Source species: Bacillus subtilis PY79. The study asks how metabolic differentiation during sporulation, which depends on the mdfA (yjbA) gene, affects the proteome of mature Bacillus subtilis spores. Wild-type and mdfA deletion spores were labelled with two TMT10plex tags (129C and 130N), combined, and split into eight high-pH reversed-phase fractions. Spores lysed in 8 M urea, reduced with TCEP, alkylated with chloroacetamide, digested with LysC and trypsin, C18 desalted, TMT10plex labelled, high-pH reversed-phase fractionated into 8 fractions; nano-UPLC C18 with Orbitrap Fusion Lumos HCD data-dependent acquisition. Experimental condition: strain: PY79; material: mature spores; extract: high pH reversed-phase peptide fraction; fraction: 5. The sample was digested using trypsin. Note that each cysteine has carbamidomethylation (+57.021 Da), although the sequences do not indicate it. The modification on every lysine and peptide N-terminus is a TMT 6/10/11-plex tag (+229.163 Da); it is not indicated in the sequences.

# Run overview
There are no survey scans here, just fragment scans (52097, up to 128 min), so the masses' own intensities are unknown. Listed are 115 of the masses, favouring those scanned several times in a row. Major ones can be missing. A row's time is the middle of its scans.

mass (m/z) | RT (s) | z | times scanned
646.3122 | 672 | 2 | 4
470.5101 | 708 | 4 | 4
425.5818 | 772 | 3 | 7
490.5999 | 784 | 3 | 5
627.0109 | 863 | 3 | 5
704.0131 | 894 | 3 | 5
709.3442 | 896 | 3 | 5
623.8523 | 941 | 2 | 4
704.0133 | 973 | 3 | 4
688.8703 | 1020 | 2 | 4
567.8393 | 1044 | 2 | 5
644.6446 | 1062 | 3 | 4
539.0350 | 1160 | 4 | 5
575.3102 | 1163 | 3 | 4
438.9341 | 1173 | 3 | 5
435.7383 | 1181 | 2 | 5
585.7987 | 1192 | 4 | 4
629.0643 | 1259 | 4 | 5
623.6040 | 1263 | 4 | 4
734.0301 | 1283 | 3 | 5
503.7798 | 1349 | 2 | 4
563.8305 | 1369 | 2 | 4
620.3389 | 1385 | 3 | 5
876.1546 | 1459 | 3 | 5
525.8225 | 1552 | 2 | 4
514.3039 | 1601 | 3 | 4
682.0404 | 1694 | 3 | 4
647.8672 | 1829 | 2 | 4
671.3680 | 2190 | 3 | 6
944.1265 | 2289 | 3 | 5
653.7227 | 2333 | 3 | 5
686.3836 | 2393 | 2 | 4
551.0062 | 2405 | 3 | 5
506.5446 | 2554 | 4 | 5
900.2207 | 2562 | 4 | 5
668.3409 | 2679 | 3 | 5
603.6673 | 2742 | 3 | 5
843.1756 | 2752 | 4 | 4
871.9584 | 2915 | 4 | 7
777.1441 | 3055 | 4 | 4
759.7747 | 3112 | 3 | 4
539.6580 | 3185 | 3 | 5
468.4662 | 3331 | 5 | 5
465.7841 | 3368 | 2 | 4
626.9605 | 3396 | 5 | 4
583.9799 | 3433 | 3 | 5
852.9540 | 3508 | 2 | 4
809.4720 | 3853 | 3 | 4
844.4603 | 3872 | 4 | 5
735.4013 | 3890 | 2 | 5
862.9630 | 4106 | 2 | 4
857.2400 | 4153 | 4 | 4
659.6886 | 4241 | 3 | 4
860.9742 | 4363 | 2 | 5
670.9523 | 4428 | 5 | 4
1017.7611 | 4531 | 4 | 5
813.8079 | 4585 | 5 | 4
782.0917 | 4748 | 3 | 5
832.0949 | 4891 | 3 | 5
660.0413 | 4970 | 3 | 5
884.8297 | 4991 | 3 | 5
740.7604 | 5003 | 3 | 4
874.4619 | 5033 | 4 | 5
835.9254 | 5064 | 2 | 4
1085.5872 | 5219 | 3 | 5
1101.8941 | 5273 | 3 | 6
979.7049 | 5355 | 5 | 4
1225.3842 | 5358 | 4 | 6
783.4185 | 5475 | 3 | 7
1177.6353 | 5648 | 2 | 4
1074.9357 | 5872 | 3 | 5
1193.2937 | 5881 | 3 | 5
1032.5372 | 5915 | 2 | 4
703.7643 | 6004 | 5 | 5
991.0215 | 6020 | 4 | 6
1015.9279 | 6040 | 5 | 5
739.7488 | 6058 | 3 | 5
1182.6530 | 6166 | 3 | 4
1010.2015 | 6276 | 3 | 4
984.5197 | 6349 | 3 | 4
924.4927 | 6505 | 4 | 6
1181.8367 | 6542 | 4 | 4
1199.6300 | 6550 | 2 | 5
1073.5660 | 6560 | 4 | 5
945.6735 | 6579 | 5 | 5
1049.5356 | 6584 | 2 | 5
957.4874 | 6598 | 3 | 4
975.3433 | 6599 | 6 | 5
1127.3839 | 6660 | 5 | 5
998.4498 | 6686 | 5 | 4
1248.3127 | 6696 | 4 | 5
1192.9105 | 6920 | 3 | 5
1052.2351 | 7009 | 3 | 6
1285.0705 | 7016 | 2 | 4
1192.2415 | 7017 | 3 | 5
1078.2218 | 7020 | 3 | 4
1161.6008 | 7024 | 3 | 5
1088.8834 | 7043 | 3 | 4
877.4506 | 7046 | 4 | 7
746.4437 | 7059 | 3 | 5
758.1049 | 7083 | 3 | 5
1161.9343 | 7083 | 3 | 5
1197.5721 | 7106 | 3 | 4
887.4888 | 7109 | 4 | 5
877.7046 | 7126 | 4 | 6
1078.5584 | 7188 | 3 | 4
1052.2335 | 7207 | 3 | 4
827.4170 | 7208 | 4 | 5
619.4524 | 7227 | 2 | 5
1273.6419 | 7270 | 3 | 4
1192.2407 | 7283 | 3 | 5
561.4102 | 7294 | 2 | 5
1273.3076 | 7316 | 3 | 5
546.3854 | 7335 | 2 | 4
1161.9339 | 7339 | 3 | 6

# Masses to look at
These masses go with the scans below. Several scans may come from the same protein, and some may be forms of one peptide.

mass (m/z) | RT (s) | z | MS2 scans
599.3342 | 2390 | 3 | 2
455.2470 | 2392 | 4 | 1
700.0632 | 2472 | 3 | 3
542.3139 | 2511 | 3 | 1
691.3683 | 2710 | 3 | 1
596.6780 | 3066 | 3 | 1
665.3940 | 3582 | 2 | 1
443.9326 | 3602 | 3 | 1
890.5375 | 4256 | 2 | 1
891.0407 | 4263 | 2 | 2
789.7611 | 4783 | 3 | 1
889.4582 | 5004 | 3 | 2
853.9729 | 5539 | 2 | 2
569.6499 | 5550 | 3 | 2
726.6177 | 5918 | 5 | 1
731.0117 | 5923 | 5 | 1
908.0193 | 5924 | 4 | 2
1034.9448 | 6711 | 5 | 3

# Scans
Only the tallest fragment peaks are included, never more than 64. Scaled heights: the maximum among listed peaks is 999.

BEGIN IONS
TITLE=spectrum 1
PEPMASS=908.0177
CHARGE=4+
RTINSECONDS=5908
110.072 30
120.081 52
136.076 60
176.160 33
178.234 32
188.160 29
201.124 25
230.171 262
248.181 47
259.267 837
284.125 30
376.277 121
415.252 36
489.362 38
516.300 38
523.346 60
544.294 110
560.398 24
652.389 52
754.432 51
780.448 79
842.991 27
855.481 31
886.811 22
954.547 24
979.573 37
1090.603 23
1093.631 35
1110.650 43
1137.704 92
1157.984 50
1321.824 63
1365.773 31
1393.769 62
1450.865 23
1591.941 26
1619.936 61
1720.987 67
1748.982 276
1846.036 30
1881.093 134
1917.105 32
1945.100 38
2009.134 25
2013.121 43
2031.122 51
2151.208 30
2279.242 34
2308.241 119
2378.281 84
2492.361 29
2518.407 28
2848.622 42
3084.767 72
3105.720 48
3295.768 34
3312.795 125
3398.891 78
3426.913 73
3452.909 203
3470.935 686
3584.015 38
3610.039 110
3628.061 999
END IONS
Identified fragments:
- 120.081: imm F
- 230.171: whole tag
- 284.125: int(PGE)
- 376.277: y1
- 415.252: b2
- 516.300: a3
- 523.346: y2
- 544.294: b3
- 652.389: y3
- 754.432: b5
- 780.448: y4
- 842.991: y10++
- 855.481: b6
- 954.547: b7
- 1093.631: b8-NH3
- 1110.650: b8
- 1137.704: y5
- 1321.824: y7
- 1365.773: a11
- 1393.769: b11
- 1450.865: y8
- 1591.941: a13
- 1619.936: b13
- 1720.987: a14
- 1748.982: b14
- 1846.036: b15
- 1881.093: y12
- 1917.105: a16
- 1945.100: b16
- 2308.241: b19
- 2492.361: b21
Putative peptide: GQEPITVRPGELLEPVSFEAIKQEFK (prob. 99%)
Protein: Pyruvate carboxylase (pyc, Q9KWU4)

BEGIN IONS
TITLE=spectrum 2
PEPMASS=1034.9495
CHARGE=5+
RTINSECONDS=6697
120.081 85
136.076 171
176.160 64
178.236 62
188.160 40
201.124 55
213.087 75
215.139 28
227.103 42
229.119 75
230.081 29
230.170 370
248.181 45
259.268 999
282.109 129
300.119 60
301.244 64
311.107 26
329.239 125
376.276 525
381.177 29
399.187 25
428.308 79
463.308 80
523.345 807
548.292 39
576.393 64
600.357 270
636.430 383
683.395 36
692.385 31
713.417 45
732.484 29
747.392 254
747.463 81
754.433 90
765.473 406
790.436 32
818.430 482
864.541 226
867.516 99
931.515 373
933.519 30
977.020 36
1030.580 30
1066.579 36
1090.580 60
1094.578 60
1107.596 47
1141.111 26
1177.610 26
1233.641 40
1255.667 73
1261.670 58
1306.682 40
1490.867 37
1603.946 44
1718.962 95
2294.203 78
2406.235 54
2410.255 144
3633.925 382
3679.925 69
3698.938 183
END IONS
Identified fragments:
- 120.081: imm F
- 136.076: imm Y
- 201.124: int(SL)
- 213.087: int(PD)
- 215.139: int(LT)
- 229.119: int(LD)
- 230.170: whole tag
- 282.109: int(PDS-H2O)
- 300.119: int(PDS)
- 301.244: a1
- 311.107: int(YM[Oxidation])
- 329.239: b1
- 376.276: y1
- 399.187: int(PDSV)
- 428.308: b2
- 523.345: y2
- 600.357: b4
- 636.430: y3
- 683.395: b5-CH4SO
- 747.392: b5
- 747.463: y4-H2O
- 754.433: b6-CH4SO
- 765.473: y4
- 790.436: a6
- 818.430: b6
- 864.541: y5
- 867.516: b7-CH4SO
- 931.515: b7
- 1030.580: b8-CH4SO
- 1066.579: a8
- 1094.578: b8
- 1177.610: b9-CH4SO
Putative peptide: VVGDM[Oxidation]ALYM[Oxidation]VQNNLTEKDVYEKGESLDFPDSVVELFK (prob. 90%)
Protein: Pyruvate carboxylase (pyc, Q9KWU4)

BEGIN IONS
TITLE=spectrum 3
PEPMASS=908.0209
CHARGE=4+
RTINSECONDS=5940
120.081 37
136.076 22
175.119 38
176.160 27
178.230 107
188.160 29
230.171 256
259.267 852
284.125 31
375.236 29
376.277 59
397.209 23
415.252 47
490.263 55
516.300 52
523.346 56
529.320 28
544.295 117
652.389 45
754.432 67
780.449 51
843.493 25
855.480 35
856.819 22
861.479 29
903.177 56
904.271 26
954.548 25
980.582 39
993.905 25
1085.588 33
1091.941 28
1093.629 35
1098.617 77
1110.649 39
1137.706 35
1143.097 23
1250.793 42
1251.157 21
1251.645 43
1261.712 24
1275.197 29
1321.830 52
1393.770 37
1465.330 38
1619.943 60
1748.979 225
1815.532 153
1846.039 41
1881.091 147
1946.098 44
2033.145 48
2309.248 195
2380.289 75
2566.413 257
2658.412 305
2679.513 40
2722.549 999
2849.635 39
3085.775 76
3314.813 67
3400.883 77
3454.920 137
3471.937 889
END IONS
Same precursor as scan 1. Shared peaks include scan 1's b15, y1, y2, y3, y4, y5, y7 and y12.
Identified fragments:
- 120.081: imm F
- 230.171: whole tag
- 284.125: int(PGE)
- 376.277: y1
- 397.209: int(PGEL)
- 415.252: b2
- 516.300: a3
- 523.346: y2
- 544.295: b3
- 652.389: y3
- 754.432: b5
- 780.449: y4
- 855.480: b6
- 954.548: b7
- 1093.629: b8-NH3
- 1110.649: b8
- 1137.706: y5
- 1250.793: y6
- 1321.830: y7
- 1393.770: b11
- 1619.943: b13
- 1748.979: b14
- 1846.039: b15
- 1881.091: y12
- 2849.635: b22
- 3085.775: y23
Putative peptide: GQEPITVRPGELLEPVSFEAIKQEFK (prob. 99%)
Protein: Pyruvate carboxylase (pyc, Q9KWU4)

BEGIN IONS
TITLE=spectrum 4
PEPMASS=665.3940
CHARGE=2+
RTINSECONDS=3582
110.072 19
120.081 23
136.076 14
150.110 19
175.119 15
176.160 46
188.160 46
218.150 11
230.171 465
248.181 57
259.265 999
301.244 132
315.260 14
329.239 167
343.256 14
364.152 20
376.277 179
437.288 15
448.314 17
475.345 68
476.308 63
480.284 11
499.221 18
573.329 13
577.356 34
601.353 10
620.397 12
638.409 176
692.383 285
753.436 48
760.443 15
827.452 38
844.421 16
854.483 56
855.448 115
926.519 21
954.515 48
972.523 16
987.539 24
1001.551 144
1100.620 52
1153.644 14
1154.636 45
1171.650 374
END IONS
Identified fragments:
- 120.081: imm F
- 136.076: imm Y
- 230.171: whole tag
- 301.244: a1
- 329.239: b1
- 364.152: int(FTD)
- 376.277: y1
- 448.314: a2
- 475.345: y2
- 476.308: b2
- 577.356: b3
- 620.397: y3-H2O
- 638.409: y3
- 692.383: b4
- 753.436: y4
- 827.452: a5
- 854.483: y5
- 855.448: b5
- 926.519: a6
- 954.515: b6
- 1001.551: y6
Putative peptide: VFTDYVK (prob. 99%)
Protein: Pyruvate carboxylase (pyc, Q9KWU4)

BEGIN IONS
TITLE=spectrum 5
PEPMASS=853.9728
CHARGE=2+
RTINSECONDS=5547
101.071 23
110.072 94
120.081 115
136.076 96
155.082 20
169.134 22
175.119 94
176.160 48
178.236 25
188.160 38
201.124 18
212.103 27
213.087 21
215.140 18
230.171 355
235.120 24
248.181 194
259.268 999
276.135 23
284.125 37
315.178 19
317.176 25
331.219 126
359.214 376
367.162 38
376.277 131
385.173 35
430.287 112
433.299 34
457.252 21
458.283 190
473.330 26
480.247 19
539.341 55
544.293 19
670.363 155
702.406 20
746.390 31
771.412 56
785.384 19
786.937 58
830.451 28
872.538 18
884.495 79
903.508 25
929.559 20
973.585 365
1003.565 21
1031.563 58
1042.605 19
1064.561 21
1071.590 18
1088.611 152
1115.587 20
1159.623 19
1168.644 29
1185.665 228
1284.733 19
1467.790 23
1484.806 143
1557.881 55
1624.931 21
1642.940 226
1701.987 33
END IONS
Identified fragments:
- 101.071: imm Q
- 120.081: imm F
- 175.119: y1
- 230.171: whole tag
- 331.219: a1
- 359.214: b1
- 430.287: a2
- 458.283: b2
- 670.363: b4
- 771.412: b5
- 872.538: y7-CH4SO
- 884.495: b6
- 973.585: y8-CH4SO
- 1003.565: a7
- 1031.563: b7
- 1088.611: y9-CH4SO
- 1159.623: b8
- 1185.665: y10-CH4SO
- 1284.733: y11-CH4SO
Putative peptide: EVPN[Deamidated]TLFQM[Oxidation]LLR (prob. 98%)
Protein: Pyruvate carboxylase (pyc, Q9KWU4)

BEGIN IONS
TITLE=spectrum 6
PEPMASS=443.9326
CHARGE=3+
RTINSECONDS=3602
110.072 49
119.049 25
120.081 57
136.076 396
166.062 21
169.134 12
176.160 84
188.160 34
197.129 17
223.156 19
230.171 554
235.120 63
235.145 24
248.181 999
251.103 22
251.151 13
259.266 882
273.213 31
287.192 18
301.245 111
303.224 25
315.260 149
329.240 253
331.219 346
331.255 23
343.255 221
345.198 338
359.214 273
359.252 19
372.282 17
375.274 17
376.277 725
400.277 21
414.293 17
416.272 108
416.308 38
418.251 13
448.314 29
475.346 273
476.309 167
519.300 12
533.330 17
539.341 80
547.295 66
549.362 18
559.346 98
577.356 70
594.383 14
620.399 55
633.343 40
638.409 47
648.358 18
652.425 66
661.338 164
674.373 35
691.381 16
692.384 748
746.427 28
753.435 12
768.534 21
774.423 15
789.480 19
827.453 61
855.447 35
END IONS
The same neutral mass as scan 4, at another charge and at about the same time. Recurring here: scan 4's b2, b3, b4, b5, y1, y2, y3 and y4.
Identified fragments:
- 120.081: imm F
- 136.076: imm Y
- 230.171: whole tag
- 301.245: a1
- 329.240: b1
- 359.252: y1-NH3
- 376.277: y1
- 448.314: a2
- 475.346: y2
- 476.309: b2
- 549.362: a3
- 559.346: b3-H2O
- 577.356: b3
- 620.399: y3-H2O
- 638.409: y3
- 674.373: b4-H2O
- 692.384: b4
- 753.435: y4
- 827.453: a5
- 855.447: b5
Putative peptide: VFTDYVK (prob. 99%)
Protein: Pyruvate carboxylase (pyc, Q9KWU4)

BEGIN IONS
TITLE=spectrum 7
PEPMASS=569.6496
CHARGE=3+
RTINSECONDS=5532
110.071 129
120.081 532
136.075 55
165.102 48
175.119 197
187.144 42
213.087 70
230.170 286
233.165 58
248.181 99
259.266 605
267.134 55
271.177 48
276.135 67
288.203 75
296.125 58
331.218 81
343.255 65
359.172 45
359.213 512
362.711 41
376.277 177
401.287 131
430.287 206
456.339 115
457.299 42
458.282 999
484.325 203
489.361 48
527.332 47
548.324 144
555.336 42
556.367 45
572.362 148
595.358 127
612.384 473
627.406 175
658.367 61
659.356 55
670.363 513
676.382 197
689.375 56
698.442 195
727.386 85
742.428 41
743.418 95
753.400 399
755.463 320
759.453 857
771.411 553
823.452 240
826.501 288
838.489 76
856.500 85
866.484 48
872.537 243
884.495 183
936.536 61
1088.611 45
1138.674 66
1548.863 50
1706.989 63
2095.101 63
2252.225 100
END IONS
The same neutral mass as scan 5, at another charge and at about the same time. Shared peaks include that scan's b1, b2, b4, b5, b6 and y1.
Identified fragments:
- 120.081: imm F
- 175.119: y1
- 213.087: int(PN[Deamidated])
- 230.170: whole tag
- 271.177: y2-NH3
- 276.135: int(FQ)
- 288.203: y2
- 331.218: a1
- 359.213: b1
- 401.287: y3
- 430.287: a2
- 458.282: b2
- 484.325: y4-CH4SO
- 548.324: y4
- 555.336: b3
- 612.384: y5-CH4SO
- 659.356: y5-NH3
- 670.363: b4
- 676.382: y5
- 743.418: a5
- 753.400: b5-H2O
- 759.453: y6-CH4SO
- 771.411: b5
- 823.452: y6
- 856.500: a6
- 866.484: b6-H2O
- 872.537: y7-CH4SO
- 884.495: b6
- 936.536: y7
- 1088.611: y9-CH4SO
Putative peptide: EVPN[Deamidated]TLFQM[Oxidation]LLR (prob. 99%)
Protein: Pyruvate carboxylase (pyc, Q9KWU4)

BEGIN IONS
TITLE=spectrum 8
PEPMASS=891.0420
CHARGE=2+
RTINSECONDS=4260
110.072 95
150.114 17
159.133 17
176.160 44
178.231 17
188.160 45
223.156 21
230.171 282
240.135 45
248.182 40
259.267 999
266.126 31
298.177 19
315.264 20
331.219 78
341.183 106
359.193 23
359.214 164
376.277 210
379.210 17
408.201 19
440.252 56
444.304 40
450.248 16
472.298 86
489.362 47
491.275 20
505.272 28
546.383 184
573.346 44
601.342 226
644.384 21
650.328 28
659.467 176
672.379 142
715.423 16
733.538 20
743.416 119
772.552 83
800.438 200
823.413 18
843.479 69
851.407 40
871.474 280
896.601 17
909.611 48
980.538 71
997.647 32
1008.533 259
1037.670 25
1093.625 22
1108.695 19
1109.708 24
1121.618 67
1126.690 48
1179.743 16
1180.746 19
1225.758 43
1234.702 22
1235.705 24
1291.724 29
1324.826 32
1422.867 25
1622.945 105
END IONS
Identified fragments:
- 110.072: imm H
- 230.171: whole tag
- 266.126: int(GAH)
- 331.219: a1
- 359.214: b1
- 376.277: y1
- 379.210: int(GAHI)
- 444.304: a2
- 472.298: b2
- 489.362: y2
- 546.383: y3
- 573.346: a3
- 601.342: b3
- 644.384: a4
- 659.467: y4
- 672.379: b4
- 715.423: a5
- 743.416: b5
- 772.552: y5
- 800.438: b6
- 843.479: a7
- 871.474: b7
- 909.611: y6
- 980.538: a8
- 1008.533: b8
- 1037.670: y8
- 1093.625: a9
- 1121.618: b9
- 1179.743: y10
- 1180.746: y10 iso1
- 1234.702: b10
- 1235.705: b10 iso1
- 1291.724: b11
Putative peptide: ELEAAGAHILGIK at M+1 (prob. 99%)
Protein: Pyruvate carboxylase (pyc, Q9KWU4)

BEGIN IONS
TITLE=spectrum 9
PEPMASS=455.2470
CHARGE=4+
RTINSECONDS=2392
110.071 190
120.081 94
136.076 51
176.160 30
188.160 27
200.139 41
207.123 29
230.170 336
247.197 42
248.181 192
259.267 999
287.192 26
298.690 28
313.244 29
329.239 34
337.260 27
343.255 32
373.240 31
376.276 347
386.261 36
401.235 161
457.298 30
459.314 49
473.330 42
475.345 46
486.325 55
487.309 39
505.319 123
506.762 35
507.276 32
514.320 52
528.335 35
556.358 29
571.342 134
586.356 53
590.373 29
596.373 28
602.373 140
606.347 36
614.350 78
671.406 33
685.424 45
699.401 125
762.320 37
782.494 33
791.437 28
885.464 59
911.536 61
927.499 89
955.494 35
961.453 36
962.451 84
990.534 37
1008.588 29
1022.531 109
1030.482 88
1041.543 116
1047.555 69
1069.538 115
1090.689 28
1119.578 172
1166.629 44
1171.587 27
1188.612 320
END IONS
Identified fragments: no ion series assigned
Putative peptide: no peptide assigned

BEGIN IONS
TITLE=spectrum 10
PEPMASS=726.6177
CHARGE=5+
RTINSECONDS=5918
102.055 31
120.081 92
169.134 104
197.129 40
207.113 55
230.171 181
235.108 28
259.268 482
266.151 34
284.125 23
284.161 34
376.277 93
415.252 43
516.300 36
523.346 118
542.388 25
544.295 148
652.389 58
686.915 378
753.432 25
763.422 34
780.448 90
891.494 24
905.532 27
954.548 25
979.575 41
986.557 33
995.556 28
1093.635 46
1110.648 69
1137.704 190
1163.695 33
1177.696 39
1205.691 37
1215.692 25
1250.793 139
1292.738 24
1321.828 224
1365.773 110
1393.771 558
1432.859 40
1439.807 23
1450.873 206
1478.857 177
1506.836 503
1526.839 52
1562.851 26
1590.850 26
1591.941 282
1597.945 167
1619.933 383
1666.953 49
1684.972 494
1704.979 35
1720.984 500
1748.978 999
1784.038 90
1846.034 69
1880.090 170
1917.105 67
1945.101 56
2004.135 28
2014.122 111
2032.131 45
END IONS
Same neutral mass as scan 3, at another charge and at about the same time. Recurring here: scan 3's b15, y1, y2, y3, y4, y5, y6 and y7.
Identified fragments:
- 102.055: imm E
- 120.081: imm F
- 169.134: int(PV-CO)
- 197.129: int(PV)
- 207.113: int(SF-CO)
- 230.171: whole tag
- 235.108: int(SF)
- 266.151: int(PVS-H2O)
- 284.125: int(PGE)
- 284.161: int(PVS)
- 376.277: y1
- 415.252: b2
- 516.300: a3
- 523.346: y2
- 542.388: int(AIK)
- 544.295: b3
- 652.389: y3
- 763.422: y4-NH3
- 780.448: y4
- 954.548: b7
- 1110.648: b8
- 1137.704: y5
- 1250.793: y6
- 1321.828: y7
- 1365.773: a11
- 1393.771: b11
- 1432.859: y8-H2O
- 1450.873: y8
- 1591.941: a13
- 1597.945: y9
- 1619.933: b13
- 1666.953: y10-H2O
- 1684.972: y10
- 1720.984: a14
- 1748.978: b14
- 1784.038: y11
- 1846.034: b15
- 1917.105: a16
- 1945.101: b16
- 2004.135: a17
- 2014.122: b17-H2O
- 2032.131: b17
Putative peptide: GQEPITVRPGELLEPVSFEAIKQEFK (prob. 99%)
Protein: Pyruvate carboxylase (pyc, Q9KWU4)

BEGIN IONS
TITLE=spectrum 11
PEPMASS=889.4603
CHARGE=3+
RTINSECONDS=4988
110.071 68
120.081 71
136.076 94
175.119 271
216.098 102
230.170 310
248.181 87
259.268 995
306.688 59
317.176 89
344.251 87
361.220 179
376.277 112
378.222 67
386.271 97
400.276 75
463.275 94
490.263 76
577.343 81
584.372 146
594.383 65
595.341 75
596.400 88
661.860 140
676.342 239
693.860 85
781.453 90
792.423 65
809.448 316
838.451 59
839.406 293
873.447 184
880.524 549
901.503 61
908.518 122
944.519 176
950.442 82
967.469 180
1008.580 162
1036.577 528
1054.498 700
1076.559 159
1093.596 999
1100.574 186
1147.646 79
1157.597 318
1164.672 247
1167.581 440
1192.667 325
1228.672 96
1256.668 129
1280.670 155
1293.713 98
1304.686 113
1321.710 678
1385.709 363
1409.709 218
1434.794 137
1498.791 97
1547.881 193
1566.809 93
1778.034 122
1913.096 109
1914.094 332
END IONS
Identified fragments:
- 136.076: imm Y
- 175.119: y1
- 230.170: whole tag
- 306.688: b3++
- 361.220: y3
- 386.271: b1
- 490.263: y4
- 584.372: a3
- 595.341: b3-NH3
- 676.342: y5
- 809.448: b5-CH4SO
- 839.406: y6
- 873.447: b5
- 908.518: b6-CH4SO
- 950.442: y7-NH3
- 967.469: y7
- 1036.577: b7-CH4SO
- 1054.498: y8
- 1093.596: b8-CH4SO
- 1100.574: b7
- 1157.597: b8
- 1167.581: y9
- 1192.667: b9-CH4SO
- 1228.672: a9
- 1256.668: b9
- 1280.670: y10
- 1321.710: b10-CH4SO
- 1385.709: b10
- 1409.709: y11
- 1434.794: b11-CH4SO
- 1498.791: b11
- 1547.881: b12-CH4SO
Putative peptide: RPEM[Oxidation]NVQGVELLSQYWESVR at M+1 (prob. 99%)
Protein: Pyruvate carboxylase (pyc, Q9KWU4)

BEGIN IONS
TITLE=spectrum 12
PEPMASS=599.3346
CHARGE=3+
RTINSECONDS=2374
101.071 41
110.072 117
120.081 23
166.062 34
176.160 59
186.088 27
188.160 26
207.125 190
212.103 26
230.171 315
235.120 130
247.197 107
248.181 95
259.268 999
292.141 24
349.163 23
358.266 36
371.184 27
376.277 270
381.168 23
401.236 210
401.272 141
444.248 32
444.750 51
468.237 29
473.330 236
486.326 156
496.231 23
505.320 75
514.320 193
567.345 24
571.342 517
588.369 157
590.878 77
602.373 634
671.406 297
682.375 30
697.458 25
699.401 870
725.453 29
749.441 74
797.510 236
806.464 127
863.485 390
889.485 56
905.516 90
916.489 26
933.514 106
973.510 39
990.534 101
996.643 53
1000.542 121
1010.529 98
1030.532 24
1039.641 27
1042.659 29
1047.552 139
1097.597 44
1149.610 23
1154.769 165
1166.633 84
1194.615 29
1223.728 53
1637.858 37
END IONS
Identified fragments:
- 101.071: imm Q
- 110.072: imm H
- 120.081: imm F
- 186.088: int(GQ)
- 207.125: int(PH-CO)
- 230.171: whole tag
- 235.120: int(PH)
- 292.141: int(PHG)
- 349.163: int(PHGG)
- 358.266: y1-H2O
- 376.277: y1
- 401.236: b2
- 486.326: a3
- 496.231: int(PHGGF)
- 505.320: y2
- 514.320: b3
- 571.342: b4
- 602.373: y3
- 671.406: a5
- 682.375: b5-NH3
- 699.401: b5
- 749.441: y4
- 806.464: y5
- 863.485: y6
- 905.516: a7
- 916.489: b7-NH3
- 933.514: b7
- 973.510: b8-NH3
- 990.534: b8
- 1000.542: y7
- 1030.532: b9-NH3
- 1047.552: b9
- 1097.597: y8
- 1166.633: a10
- 1194.615: b10
Putative peptide: GNIGQPHGGFPEK (prob. 99%)
Protein: Pyruvate carboxylase (pyc, Q9KWU4)

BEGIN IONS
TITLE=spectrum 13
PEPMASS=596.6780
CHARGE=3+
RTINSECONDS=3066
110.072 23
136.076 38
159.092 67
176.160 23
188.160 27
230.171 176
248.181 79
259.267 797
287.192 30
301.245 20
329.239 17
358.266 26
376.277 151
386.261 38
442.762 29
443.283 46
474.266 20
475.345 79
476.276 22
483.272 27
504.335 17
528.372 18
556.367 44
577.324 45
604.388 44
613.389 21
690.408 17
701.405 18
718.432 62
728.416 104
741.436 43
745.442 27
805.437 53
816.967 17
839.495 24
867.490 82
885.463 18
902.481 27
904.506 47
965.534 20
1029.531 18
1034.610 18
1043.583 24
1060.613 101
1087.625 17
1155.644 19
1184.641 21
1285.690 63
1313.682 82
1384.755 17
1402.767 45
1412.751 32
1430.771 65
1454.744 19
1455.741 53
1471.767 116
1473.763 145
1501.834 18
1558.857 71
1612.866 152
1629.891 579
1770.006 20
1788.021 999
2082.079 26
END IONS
Identified fragments:
- 159.092: imm W
- 230.171: whole tag
- 287.192: b1
- 358.266: a2
- 376.277: y1
- 386.261: b2
- 442.762: b7++
- 443.283: b3
- 475.345: y2
- 528.372: a4
- 556.367: b4
- 604.388: y3
- 613.389: b5
- 701.405: y4-NH3
- 718.432: y4
- 728.416: b6
- 867.490: b7-NH3
- 904.506: y5
- 1043.583: y6-NH3
- 1060.613: y6
- 1184.641: b9
- 1285.690: a10
- 1313.682: b10
- 1384.755: y10-H2O
- 1402.767: y10
- 1412.751: b11
- 1501.834: y11
- 1788.021: parent
Putative peptide: GVGLGDRWNEVK (prob. 99%)
Protein: Pyruvate carboxylase (pyc, Q9KWU4)

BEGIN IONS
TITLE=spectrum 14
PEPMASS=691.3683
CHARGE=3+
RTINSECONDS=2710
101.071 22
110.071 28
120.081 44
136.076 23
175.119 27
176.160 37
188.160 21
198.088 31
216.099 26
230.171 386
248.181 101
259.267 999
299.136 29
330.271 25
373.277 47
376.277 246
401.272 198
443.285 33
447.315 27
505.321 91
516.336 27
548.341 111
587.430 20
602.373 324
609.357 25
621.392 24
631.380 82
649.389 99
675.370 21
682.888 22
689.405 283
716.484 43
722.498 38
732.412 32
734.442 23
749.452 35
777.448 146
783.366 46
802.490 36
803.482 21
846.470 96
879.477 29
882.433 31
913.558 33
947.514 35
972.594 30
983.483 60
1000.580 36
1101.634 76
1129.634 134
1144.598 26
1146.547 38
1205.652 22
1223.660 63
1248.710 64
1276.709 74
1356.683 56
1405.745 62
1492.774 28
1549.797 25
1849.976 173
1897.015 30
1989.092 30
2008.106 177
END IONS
Identified fragments:
- 120.081: imm F
- 136.076: imm Y
- 230.171: whole tag
- 376.277: y1
- 516.336: y3-CH4SO
- 587.430: b1
- 722.498: a2
- 732.412: y5-CH4SO
- 879.477: y6-CH4SO
- 913.558: b3
- 1101.634: a5
- 1129.634: b5
- 1248.710: a6
- 1276.709: b6
- 1405.745: b7
- 1492.774: b8
- 1549.797: b9
Putative peptide: KYYSEFESGM[Oxidation]K (prob. 90%)
Protein: Pyruvate carboxylase (pyc, Q9KWU4)

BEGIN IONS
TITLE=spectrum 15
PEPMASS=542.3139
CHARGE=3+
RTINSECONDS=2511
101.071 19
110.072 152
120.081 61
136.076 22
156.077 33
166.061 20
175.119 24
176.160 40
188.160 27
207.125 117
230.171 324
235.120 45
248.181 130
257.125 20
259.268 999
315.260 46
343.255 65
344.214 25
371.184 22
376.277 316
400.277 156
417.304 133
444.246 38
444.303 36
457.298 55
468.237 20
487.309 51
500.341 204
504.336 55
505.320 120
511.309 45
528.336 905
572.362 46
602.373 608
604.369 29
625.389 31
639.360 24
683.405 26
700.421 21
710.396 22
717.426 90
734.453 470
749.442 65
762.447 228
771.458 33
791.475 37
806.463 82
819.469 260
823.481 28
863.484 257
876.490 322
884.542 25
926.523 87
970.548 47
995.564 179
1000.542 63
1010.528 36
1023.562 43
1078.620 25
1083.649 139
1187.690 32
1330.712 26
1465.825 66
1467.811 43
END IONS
Relative to scan 12, this peptide measures about 171.06 Da lighter. Recurring here: that scan's y1, y2, y3, y4, y5, y6 and y7. Shifted by that mass: scan 12's b3 to 343.255 (b1 here), b4 to 400.277 (b2 here), b5 to 528.336 (b3 here), b7 to 762.447 (b5 here), b8 to 819.469 (b6 here).
Identified fragments:
- 101.071: imm Q
- 110.072: imm H
- 120.081: imm F
- 207.125: int(PH-CO)
- 230.171: whole tag
- 235.120: int(PH)
- 315.260: a1
- 343.255: b1
- 376.277: y1
- 400.277: b2
- 487.309: y2-H2O
- 500.341: a3
- 505.320: y2
- 511.309: b3-NH3
- 528.336: b3
- 602.373: y3
- 625.389: b4
- 734.453: a5
- 749.442: y4
- 762.447: b5
- 791.475: a6
- 806.463: y5
- 819.469: b6
- 863.484: y6
- 876.490: b7
- 995.564: a8
- 1000.542: y7
- 1023.562: b8
Putative peptide: IGQPHGGFPEK (prob. 99%)
Protein: Pyruvate carboxylase (pyc, Q9KWU4)

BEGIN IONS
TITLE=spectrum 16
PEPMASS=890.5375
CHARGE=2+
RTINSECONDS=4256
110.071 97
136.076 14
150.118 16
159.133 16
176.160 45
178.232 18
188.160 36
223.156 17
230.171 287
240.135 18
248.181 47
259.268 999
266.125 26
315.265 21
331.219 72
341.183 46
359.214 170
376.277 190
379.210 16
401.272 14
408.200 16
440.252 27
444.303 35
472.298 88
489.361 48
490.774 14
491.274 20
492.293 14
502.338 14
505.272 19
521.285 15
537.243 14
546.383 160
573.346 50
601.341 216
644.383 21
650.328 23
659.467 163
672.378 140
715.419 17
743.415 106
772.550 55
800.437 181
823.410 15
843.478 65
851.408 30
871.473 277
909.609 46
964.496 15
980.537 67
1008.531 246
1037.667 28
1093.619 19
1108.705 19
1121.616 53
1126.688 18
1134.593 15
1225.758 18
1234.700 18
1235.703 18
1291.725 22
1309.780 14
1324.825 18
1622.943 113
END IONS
Identified fragments:
- 110.071: imm H
- 230.171: whole tag
- 266.125: int(GAH)
- 331.219: a1
- 359.214: b1
- 376.277: y1
- 379.210: int(GAHI)
- 444.303: a2
- 472.298: b2
- 489.361: y2
- 546.383: y3
- 573.346: a3
- 601.341: b3
- 644.383: a4
- 659.467: y4
- 672.378: b4
- 715.419: a5
- 743.415: b5
- 772.550: y5
- 800.437: b6
- 843.478: a7
- 871.473: b7
- 909.609: y6
- 980.537: a8
- 1008.531: b8
- 1037.667: y8
- 1093.619: a9
- 1108.705: y9
- 1121.616: b9
- 1234.700: b10
- 1235.703: b10 iso1
- 1291.725: b11
Putative peptide: ELEAAGAHILGIK (prob. 99%)
Protein: Pyruvate carboxylase (pyc, Q9KWU4)

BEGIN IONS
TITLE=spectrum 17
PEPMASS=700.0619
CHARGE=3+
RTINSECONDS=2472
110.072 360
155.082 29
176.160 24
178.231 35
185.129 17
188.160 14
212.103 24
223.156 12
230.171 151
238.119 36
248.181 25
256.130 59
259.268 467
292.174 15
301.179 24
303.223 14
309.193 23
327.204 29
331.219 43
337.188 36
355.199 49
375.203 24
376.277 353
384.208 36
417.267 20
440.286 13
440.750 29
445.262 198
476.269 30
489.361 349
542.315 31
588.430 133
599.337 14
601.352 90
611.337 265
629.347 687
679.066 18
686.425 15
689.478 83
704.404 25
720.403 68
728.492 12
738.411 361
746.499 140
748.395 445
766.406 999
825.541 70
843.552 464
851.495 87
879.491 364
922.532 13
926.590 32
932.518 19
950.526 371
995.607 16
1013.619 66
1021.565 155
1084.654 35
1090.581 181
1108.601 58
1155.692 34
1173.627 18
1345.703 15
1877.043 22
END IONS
Identified fragments:
- 110.072: imm H
- 155.082: int(PG)
- 185.129: int(IA)
- 212.103: int(NP)
- 230.171: whole tag
- 238.119: int(PGT-H2O)
- 256.130: int(PGT)
- 303.223: a1
- 331.219: b1
- 355.199: int(PGTV)
- 376.277: y1
- 417.267: a2
- 445.262: b2
- 489.361: y2
- 542.315: b3
- 588.430: y3
- 601.352: y10-H2O++
- 611.337: b4-H2O
- 629.347: b4
- 689.478: y4
- 728.492: y5-H2O
- 738.411: a5
- 746.499: y5
- 748.395: b5-H2O
- 766.406: b5
- 825.541: y6-H2O
- 843.552: y6
- 851.495: a6
- 879.491: b6
- 922.532: a7
- 926.590: y7-CH4SO
- 932.518: b7-H2O
- 950.526: b7
- 1013.619: y8-CH4SO
- 1021.565: b8
- 1084.654: y9-CH4SO
- 1090.581: b9-H2O
- 1108.601: b9
- 1155.692: y10-CH4SO
- 1345.703: b12-CH4SO
Putative peptide: TNPSHIAASM[Oxidation]PGTVIK (prob. 99%)
Protein: Pyruvate carboxylase (pyc, Q9KWU4)

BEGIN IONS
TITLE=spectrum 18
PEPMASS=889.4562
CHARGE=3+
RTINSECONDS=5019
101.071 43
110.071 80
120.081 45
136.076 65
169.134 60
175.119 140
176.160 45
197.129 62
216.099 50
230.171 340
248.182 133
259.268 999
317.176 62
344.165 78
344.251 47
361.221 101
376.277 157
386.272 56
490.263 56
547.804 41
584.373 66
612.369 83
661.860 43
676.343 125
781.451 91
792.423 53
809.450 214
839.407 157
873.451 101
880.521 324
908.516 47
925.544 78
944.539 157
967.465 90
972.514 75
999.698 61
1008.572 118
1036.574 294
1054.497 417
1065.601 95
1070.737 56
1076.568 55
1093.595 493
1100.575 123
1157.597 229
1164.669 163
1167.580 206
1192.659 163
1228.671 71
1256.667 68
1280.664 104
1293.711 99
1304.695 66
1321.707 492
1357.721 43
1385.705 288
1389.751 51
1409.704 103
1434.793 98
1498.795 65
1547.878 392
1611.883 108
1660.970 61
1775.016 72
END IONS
Identified fragments:
- 101.071: imm Q
- 136.076: imm Y
- 175.119: y1
- 230.171: whole tag
- 361.221: y3
- 386.272: b1
- 490.263: y4
- 584.373: a3
- 612.369: b3
- 676.343: y5
- 809.450: b5-CH4SO
- 839.407: y6
- 873.451: b5
- 908.516: b6-CH4SO
- 967.465: y7
- 972.514: b6
- 1036.574: b7-CH4SO
- 1054.497: y8
- 1093.595: b8-CH4SO
- 1100.575: b7
- 1157.597: b8
- 1167.580: y9
- 1192.659: b9-CH4SO
- 1228.671: a9
- 1256.667: b9
- 1280.664: y10
- 1321.707: b10-CH4SO
- 1357.721: a10
- 1385.705: b10
- 1409.704: y11
- 1434.793: b11-CH4SO
- 1498.795: b11
- 1547.878: b12-CH4SO
- 1611.883: b12
Putative peptide: RPEM[Oxidation]NVQGVELLSQYWESVR at M+1 (prob. 99%)
Protein: Pyruvate carboxylase (pyc, Q9KWU4)

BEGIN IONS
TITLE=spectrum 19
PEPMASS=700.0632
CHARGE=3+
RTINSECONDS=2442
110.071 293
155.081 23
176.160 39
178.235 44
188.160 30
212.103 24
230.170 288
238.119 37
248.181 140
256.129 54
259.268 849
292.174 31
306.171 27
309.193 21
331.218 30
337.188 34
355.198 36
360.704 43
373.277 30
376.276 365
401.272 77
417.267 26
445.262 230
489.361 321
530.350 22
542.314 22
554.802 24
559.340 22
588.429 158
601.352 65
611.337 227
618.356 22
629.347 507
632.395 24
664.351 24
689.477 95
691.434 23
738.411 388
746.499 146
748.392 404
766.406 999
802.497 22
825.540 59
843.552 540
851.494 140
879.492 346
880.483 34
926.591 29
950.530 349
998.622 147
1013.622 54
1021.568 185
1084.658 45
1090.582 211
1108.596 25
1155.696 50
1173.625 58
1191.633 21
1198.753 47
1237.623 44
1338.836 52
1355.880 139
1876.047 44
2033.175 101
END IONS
The same precursor as scan 17. Recurring here: that scan's b8, b9, y1, y2, y3, y4, y5 and y6.
Identified fragments:
- 110.071: imm H
- 155.081: int(PG)
- 212.103: int(NP)
- 230.170: whole tag
- 238.119: int(PGT-H2O)
- 256.129: int(PGT)
- 331.218: b1
- 355.198: int(PGTV)
- 376.276: y1
- 417.267: a2
- 445.262: b2
- 489.361: y2
- 542.314: b3
- 554.802: b9++
- 588.429: y3
- 601.352: y10-H2O++
- 611.337: b4-H2O
- 629.347: b4
- 689.477: y4
- 738.411: a5
- 746.499: y5
- 748.392: b5-H2O
- 766.406: b5
- 825.540: y6-H2O
- 843.552: y6
- 851.494: a6
- 879.492: b6
- 926.591: y7-CH4SO
- 950.530: b7
- 1013.622: y8-CH4SO
- 1021.568: b8
- 1084.658: y9-CH4SO
- 1090.582: b9-H2O
- 1108.596: b9
- 1155.696: y10-CH4SO
- 1191.633: b10-CH4SO
- 1237.623: b10-H2O
Putative peptide: TNPSHIAASM[Oxidation]PGTVIK (prob. 99%)
Protein: Pyruvate carboxylase (pyc, Q9KWU4)

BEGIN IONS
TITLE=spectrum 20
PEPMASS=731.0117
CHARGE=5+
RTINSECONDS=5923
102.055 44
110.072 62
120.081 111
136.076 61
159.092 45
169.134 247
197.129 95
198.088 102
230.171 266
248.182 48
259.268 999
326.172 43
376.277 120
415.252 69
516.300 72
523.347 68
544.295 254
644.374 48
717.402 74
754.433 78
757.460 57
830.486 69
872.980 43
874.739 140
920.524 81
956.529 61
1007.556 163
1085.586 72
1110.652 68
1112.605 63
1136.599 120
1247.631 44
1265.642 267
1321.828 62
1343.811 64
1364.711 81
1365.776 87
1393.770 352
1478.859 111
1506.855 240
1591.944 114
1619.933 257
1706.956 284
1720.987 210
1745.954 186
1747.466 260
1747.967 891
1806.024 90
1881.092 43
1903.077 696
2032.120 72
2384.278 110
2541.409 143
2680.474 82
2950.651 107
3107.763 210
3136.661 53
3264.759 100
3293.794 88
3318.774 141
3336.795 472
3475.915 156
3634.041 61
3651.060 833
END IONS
Relative to scan 3, this peptide measures about 21.97 Da heavier. The peaks in common include scan 3's b3, b5, b8, b11, b13, y1, y2 and y7. Moved by the same mass: scan 3's y12 to 1903.077, y23 to 3107.763.
Identified fragments:
- 102.055: imm E
- 120.081: imm F
- 230.171: whole tag
- 326.172: int(EPV)
- 376.277: y1
- 415.252: b2
- 516.300: a3
- 523.347: y2
- 544.295: b3
- 754.433: b5
- 1110.652: b8
- 1321.828: y7
- 1365.776: a11
- 1393.770: b11
- 1478.859: a12
- 1506.855: b12
- 1591.944: a13
- 1619.933: b13
- 1706.956: y10
- 1806.024: y11
- 1903.077: y12
- 2032.120: b17
- 2541.409: y18
- 2680.474: y19-NH3
- 3107.763: y23
- 3651.060: parent
Putative peptide: GQEPITVRPGELLEPVSFEAIKQEFK + a sodium ion in place of a proton (+21.982 Da) (site open) (prob. 90%)
Protein: Pyruvate carboxylase (pyc, Q9KWU4)

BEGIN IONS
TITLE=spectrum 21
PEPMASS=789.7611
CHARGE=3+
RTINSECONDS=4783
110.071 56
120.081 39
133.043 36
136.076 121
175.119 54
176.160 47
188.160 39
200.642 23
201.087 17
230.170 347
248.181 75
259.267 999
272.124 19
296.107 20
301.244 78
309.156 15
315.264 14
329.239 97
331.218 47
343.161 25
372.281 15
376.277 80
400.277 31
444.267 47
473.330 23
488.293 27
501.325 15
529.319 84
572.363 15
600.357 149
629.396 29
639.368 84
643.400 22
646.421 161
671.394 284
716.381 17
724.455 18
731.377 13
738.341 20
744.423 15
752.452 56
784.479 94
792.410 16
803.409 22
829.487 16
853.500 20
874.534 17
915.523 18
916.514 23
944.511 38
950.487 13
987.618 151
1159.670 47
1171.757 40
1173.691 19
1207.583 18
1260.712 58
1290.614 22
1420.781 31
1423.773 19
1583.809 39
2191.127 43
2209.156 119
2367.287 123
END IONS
Identified fragments:
- 133.043: imm C(cam)
- 136.076: imm Y
- 175.119: y1
- 230.170: whole tag
- 272.124: int(AEA)
- 301.244: a1
- 329.239: b1
- 343.161: int(AEAA)
- 372.281: a2
- 400.277: b2
- 501.325: a3
- 529.319: b3
- 572.363: a4
- 600.357: b4
- 629.396: y3-NH3
- 643.400: a5
- 646.421: y3
- 671.394: b5
- 744.423: y4-NH3
- 784.479: b6
- 792.410: y11++
- 874.534: y5
- 916.514: a7
- 944.511: b7
- 987.618: y6
- 1159.670: y8
- 1260.712: y9
- 1423.773: y10
- 1583.809: y11
- 2367.287: parent
Putative peptide: VAEAAICYTGDILDKNR (prob. 99%)
Protein: Pyruvate carboxylase (pyc, Q9KWU4)

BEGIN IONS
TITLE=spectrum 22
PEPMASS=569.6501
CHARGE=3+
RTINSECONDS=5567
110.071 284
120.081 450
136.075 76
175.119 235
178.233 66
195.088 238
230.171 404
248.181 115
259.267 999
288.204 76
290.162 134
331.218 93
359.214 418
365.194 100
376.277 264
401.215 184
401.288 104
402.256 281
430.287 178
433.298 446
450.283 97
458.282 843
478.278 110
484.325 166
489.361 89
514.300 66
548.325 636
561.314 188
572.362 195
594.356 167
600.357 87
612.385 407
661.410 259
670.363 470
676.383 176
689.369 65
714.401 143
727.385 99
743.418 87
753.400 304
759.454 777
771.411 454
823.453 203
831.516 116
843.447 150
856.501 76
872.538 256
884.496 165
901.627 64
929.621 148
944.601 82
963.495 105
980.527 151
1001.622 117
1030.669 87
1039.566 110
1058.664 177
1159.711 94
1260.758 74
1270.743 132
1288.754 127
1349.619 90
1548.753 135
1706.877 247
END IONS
The same precursor as scan 7. Recurring here: that scan's b5, b6, y1, y2, y3, y4, y5 and y6.
Identified fragments:
- 120.081: imm F
- 175.119: y1
- 230.171: whole tag
- 288.204: y2
- 331.218: a1
- 359.214: b1
- 401.288: y3
- 430.287: a2
- 458.282: b2
- 484.325: y4-CH4SO
- 548.325: y4
- 612.385: y5-CH4SO
- 670.363: b4
- 676.383: y5
- 743.418: a5
- 753.400: b5-H2O
- 759.454: y6-CH4SO
- 771.411: b5
- 823.453: y6
- 856.501: a6
- 872.538: y7-CH4SO
- 884.496: b6
Putative peptide: EVPN[Deamidated]TLFQM[Oxidation]LLR (prob. 98%)
Protein: Pyruvate carboxylase (pyc, Q9KWU4)

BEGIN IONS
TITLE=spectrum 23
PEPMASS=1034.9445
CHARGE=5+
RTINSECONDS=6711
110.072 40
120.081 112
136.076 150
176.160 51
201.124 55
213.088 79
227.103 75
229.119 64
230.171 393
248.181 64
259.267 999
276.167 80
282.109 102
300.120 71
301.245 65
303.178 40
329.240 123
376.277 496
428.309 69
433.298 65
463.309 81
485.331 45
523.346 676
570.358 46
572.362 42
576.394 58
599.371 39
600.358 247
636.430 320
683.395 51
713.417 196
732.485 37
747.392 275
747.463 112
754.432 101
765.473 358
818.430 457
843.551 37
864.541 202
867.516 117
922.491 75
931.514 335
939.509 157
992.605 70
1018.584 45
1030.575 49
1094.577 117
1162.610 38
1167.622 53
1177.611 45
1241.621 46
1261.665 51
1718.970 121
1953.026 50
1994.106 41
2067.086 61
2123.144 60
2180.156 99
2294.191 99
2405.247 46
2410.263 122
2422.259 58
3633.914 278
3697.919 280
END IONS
The same precursor as scan 2 and at about the same time. The peaks in common include scan 2's b6, b7, b8, y1, y2, y3, y4 and y5.
Identified fragments:
- 120.081: imm F
- 136.076: imm Y
- 201.124: int(SL)
- 213.088: int(PD)
- 229.119: int(LD)
- 230.171: whole tag
- 282.109: int(PDS-H2O)
- 300.120: int(PDS)
- 301.245: a1
- 329.240: b1
- 376.277: y1
- 428.309: b2
- 485.331: b3
- 523.346: y2
- 572.362: a4
- 600.358: b4
- 636.430: y3
- 683.395: b5-CH4SO
- 747.392: b5
- 747.463: y4-H2O
- 754.432: b6-CH4SO
- 765.473: y4
- 818.430: b6
- 864.541: y5
- 867.516: b7-CH4SO
- 931.514: b7
- 1030.575: b8-CH4SO
- 1094.577: b8
- 1177.611: b9-CH4SO
- 1241.621: b9
- 3697.919: b27-CH4SO
Putative peptide: VVGDM[Oxidation]ALYM[Oxidation]VQNNLTEKDVYEKGESLDFPDSVVELFK (prob. 90%)
Protein: Pyruvate carboxylase (pyc, Q9KWU4)

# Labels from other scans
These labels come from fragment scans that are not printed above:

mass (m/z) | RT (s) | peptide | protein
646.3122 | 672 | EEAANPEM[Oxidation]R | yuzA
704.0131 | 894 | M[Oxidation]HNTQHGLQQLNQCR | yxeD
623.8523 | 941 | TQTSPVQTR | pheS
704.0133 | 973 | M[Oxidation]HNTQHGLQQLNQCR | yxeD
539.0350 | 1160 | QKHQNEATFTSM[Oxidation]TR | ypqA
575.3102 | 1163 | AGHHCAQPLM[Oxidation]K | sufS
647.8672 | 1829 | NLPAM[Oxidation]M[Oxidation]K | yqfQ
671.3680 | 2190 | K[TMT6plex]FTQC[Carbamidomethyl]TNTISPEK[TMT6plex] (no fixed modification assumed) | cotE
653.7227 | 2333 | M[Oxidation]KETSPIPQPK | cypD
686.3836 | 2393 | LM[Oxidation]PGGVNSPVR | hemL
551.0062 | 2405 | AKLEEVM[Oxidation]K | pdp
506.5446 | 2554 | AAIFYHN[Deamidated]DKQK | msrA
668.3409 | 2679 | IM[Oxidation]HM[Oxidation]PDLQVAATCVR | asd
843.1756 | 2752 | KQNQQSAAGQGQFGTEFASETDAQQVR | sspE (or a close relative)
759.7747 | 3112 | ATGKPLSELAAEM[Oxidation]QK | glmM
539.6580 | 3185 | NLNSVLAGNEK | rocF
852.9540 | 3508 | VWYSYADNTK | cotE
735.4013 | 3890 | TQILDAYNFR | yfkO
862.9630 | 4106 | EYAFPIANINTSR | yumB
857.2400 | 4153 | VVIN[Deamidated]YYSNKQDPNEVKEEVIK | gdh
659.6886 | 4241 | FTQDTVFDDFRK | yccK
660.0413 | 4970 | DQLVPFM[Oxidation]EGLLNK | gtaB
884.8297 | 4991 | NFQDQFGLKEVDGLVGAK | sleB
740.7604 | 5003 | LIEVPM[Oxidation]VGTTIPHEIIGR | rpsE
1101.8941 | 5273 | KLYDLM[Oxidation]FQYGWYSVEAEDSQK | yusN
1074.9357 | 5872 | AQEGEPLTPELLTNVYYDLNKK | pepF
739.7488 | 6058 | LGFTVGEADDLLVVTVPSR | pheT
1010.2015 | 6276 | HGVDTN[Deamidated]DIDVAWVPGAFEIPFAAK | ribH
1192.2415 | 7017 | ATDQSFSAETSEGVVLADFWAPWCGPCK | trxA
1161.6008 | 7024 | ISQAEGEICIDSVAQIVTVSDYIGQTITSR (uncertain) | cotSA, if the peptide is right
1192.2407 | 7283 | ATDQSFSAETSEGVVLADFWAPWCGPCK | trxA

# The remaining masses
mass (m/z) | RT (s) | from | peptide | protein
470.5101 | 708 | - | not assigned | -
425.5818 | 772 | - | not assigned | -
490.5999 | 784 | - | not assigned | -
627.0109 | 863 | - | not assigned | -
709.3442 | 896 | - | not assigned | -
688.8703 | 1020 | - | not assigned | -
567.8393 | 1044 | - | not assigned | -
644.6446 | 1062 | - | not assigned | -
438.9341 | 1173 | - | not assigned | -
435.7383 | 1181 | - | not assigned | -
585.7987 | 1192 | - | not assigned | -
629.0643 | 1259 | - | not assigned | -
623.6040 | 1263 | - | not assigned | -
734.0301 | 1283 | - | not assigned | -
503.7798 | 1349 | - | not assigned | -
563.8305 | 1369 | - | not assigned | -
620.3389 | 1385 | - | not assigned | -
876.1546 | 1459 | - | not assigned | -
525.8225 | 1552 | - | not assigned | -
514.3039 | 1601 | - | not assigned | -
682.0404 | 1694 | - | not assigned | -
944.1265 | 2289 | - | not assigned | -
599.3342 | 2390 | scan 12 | GNIGQPHGGFPEK | pyc
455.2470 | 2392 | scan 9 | not assigned | -
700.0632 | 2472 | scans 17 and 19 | TNPSHIAASM[Oxidation]PGTVIK | pyc
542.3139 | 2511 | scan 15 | IGQPHGGFPEK | pyc
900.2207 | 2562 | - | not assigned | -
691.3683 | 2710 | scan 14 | KYYSEFESGM[Oxidation]K | pyc
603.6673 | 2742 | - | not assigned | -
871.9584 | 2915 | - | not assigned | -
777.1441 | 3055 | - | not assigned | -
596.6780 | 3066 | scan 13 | GVGLGDRWNEVK | pyc
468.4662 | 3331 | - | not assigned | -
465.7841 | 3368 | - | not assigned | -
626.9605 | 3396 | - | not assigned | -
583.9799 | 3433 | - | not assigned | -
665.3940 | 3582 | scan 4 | VFTDYVK | pyc
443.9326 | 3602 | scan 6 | VFTDYVK | pyc
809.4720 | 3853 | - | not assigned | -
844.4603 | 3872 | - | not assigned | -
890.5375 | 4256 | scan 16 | ELEAAGAHILGIK | pyc
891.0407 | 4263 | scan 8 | ELEAAGAHILGIK at M+1 | pyc
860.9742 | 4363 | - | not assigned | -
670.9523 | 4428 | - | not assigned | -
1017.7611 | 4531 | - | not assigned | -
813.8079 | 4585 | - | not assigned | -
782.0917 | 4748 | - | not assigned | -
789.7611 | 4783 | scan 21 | VAEAAICYTGDILDKNR | pyc
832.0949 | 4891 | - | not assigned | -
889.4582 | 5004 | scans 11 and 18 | RPEM[Oxidation]NVQGVELLSQYWESVR at M+1 | pyc
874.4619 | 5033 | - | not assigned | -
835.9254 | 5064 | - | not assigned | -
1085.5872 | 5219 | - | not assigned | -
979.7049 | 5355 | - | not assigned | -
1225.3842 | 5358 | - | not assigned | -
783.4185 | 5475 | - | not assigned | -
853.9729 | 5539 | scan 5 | EVPN[Deamidated]TLFQM[Oxidation]LLR | pyc
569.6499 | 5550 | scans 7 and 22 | EVPN[Deamidated]TLFQM[Oxidation]LLR | pyc
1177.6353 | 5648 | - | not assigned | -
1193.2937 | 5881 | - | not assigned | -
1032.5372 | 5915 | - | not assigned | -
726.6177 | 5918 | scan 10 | GQEPITVRPGELLEPVSFEAIKQEFK | pyc
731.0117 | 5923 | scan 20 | GQEPITVRPGELLEPVSFEAIKQEFK with a sodium ion in place of a proton (+21.982 Da) (unlocalised) | pyc
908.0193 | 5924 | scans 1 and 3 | GQEPITVRPGELLEPVSFEAIKQEFK | pyc
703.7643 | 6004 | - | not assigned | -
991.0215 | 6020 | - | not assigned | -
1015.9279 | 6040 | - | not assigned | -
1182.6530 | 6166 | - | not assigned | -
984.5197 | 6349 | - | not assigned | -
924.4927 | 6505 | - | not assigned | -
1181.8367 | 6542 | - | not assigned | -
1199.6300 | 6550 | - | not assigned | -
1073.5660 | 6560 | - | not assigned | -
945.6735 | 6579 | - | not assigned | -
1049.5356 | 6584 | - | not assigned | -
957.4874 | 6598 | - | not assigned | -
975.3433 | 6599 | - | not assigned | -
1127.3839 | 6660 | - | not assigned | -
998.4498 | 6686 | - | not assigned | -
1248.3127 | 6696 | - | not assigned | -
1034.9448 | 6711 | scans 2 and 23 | VVGDM[Oxidation]ALYM[Oxidation]VQNNLTEKDVYEKGESLDFPDSVVELFK | pyc
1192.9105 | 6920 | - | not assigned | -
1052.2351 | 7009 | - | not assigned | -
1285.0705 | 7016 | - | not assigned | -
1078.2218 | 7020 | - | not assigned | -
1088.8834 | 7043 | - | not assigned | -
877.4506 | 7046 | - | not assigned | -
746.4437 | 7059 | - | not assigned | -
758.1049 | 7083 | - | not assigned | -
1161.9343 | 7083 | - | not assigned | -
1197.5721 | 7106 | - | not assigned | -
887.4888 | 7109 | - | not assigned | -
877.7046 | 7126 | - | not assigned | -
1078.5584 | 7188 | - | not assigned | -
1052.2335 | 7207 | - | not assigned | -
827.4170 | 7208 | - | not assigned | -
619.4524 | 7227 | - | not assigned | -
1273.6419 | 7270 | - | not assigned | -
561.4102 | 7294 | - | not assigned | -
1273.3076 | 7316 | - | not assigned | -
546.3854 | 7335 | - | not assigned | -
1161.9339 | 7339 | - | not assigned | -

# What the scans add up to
- Scans 1, 2, 3, 4, 5, 6, 7, 8, 10, 11, 12, 13, 14, 15, 16, 17, 18, 19, 20, 21, 22 and 23: 12 peptides of Pyruvate carboxylase (pyc, Q9KWU4). These scans cover residues 604-615, 670-686, 700-712, 793-823, 848-859, 881-930, 938-963, 984-990 and 1075-1090 of its 1148 residues.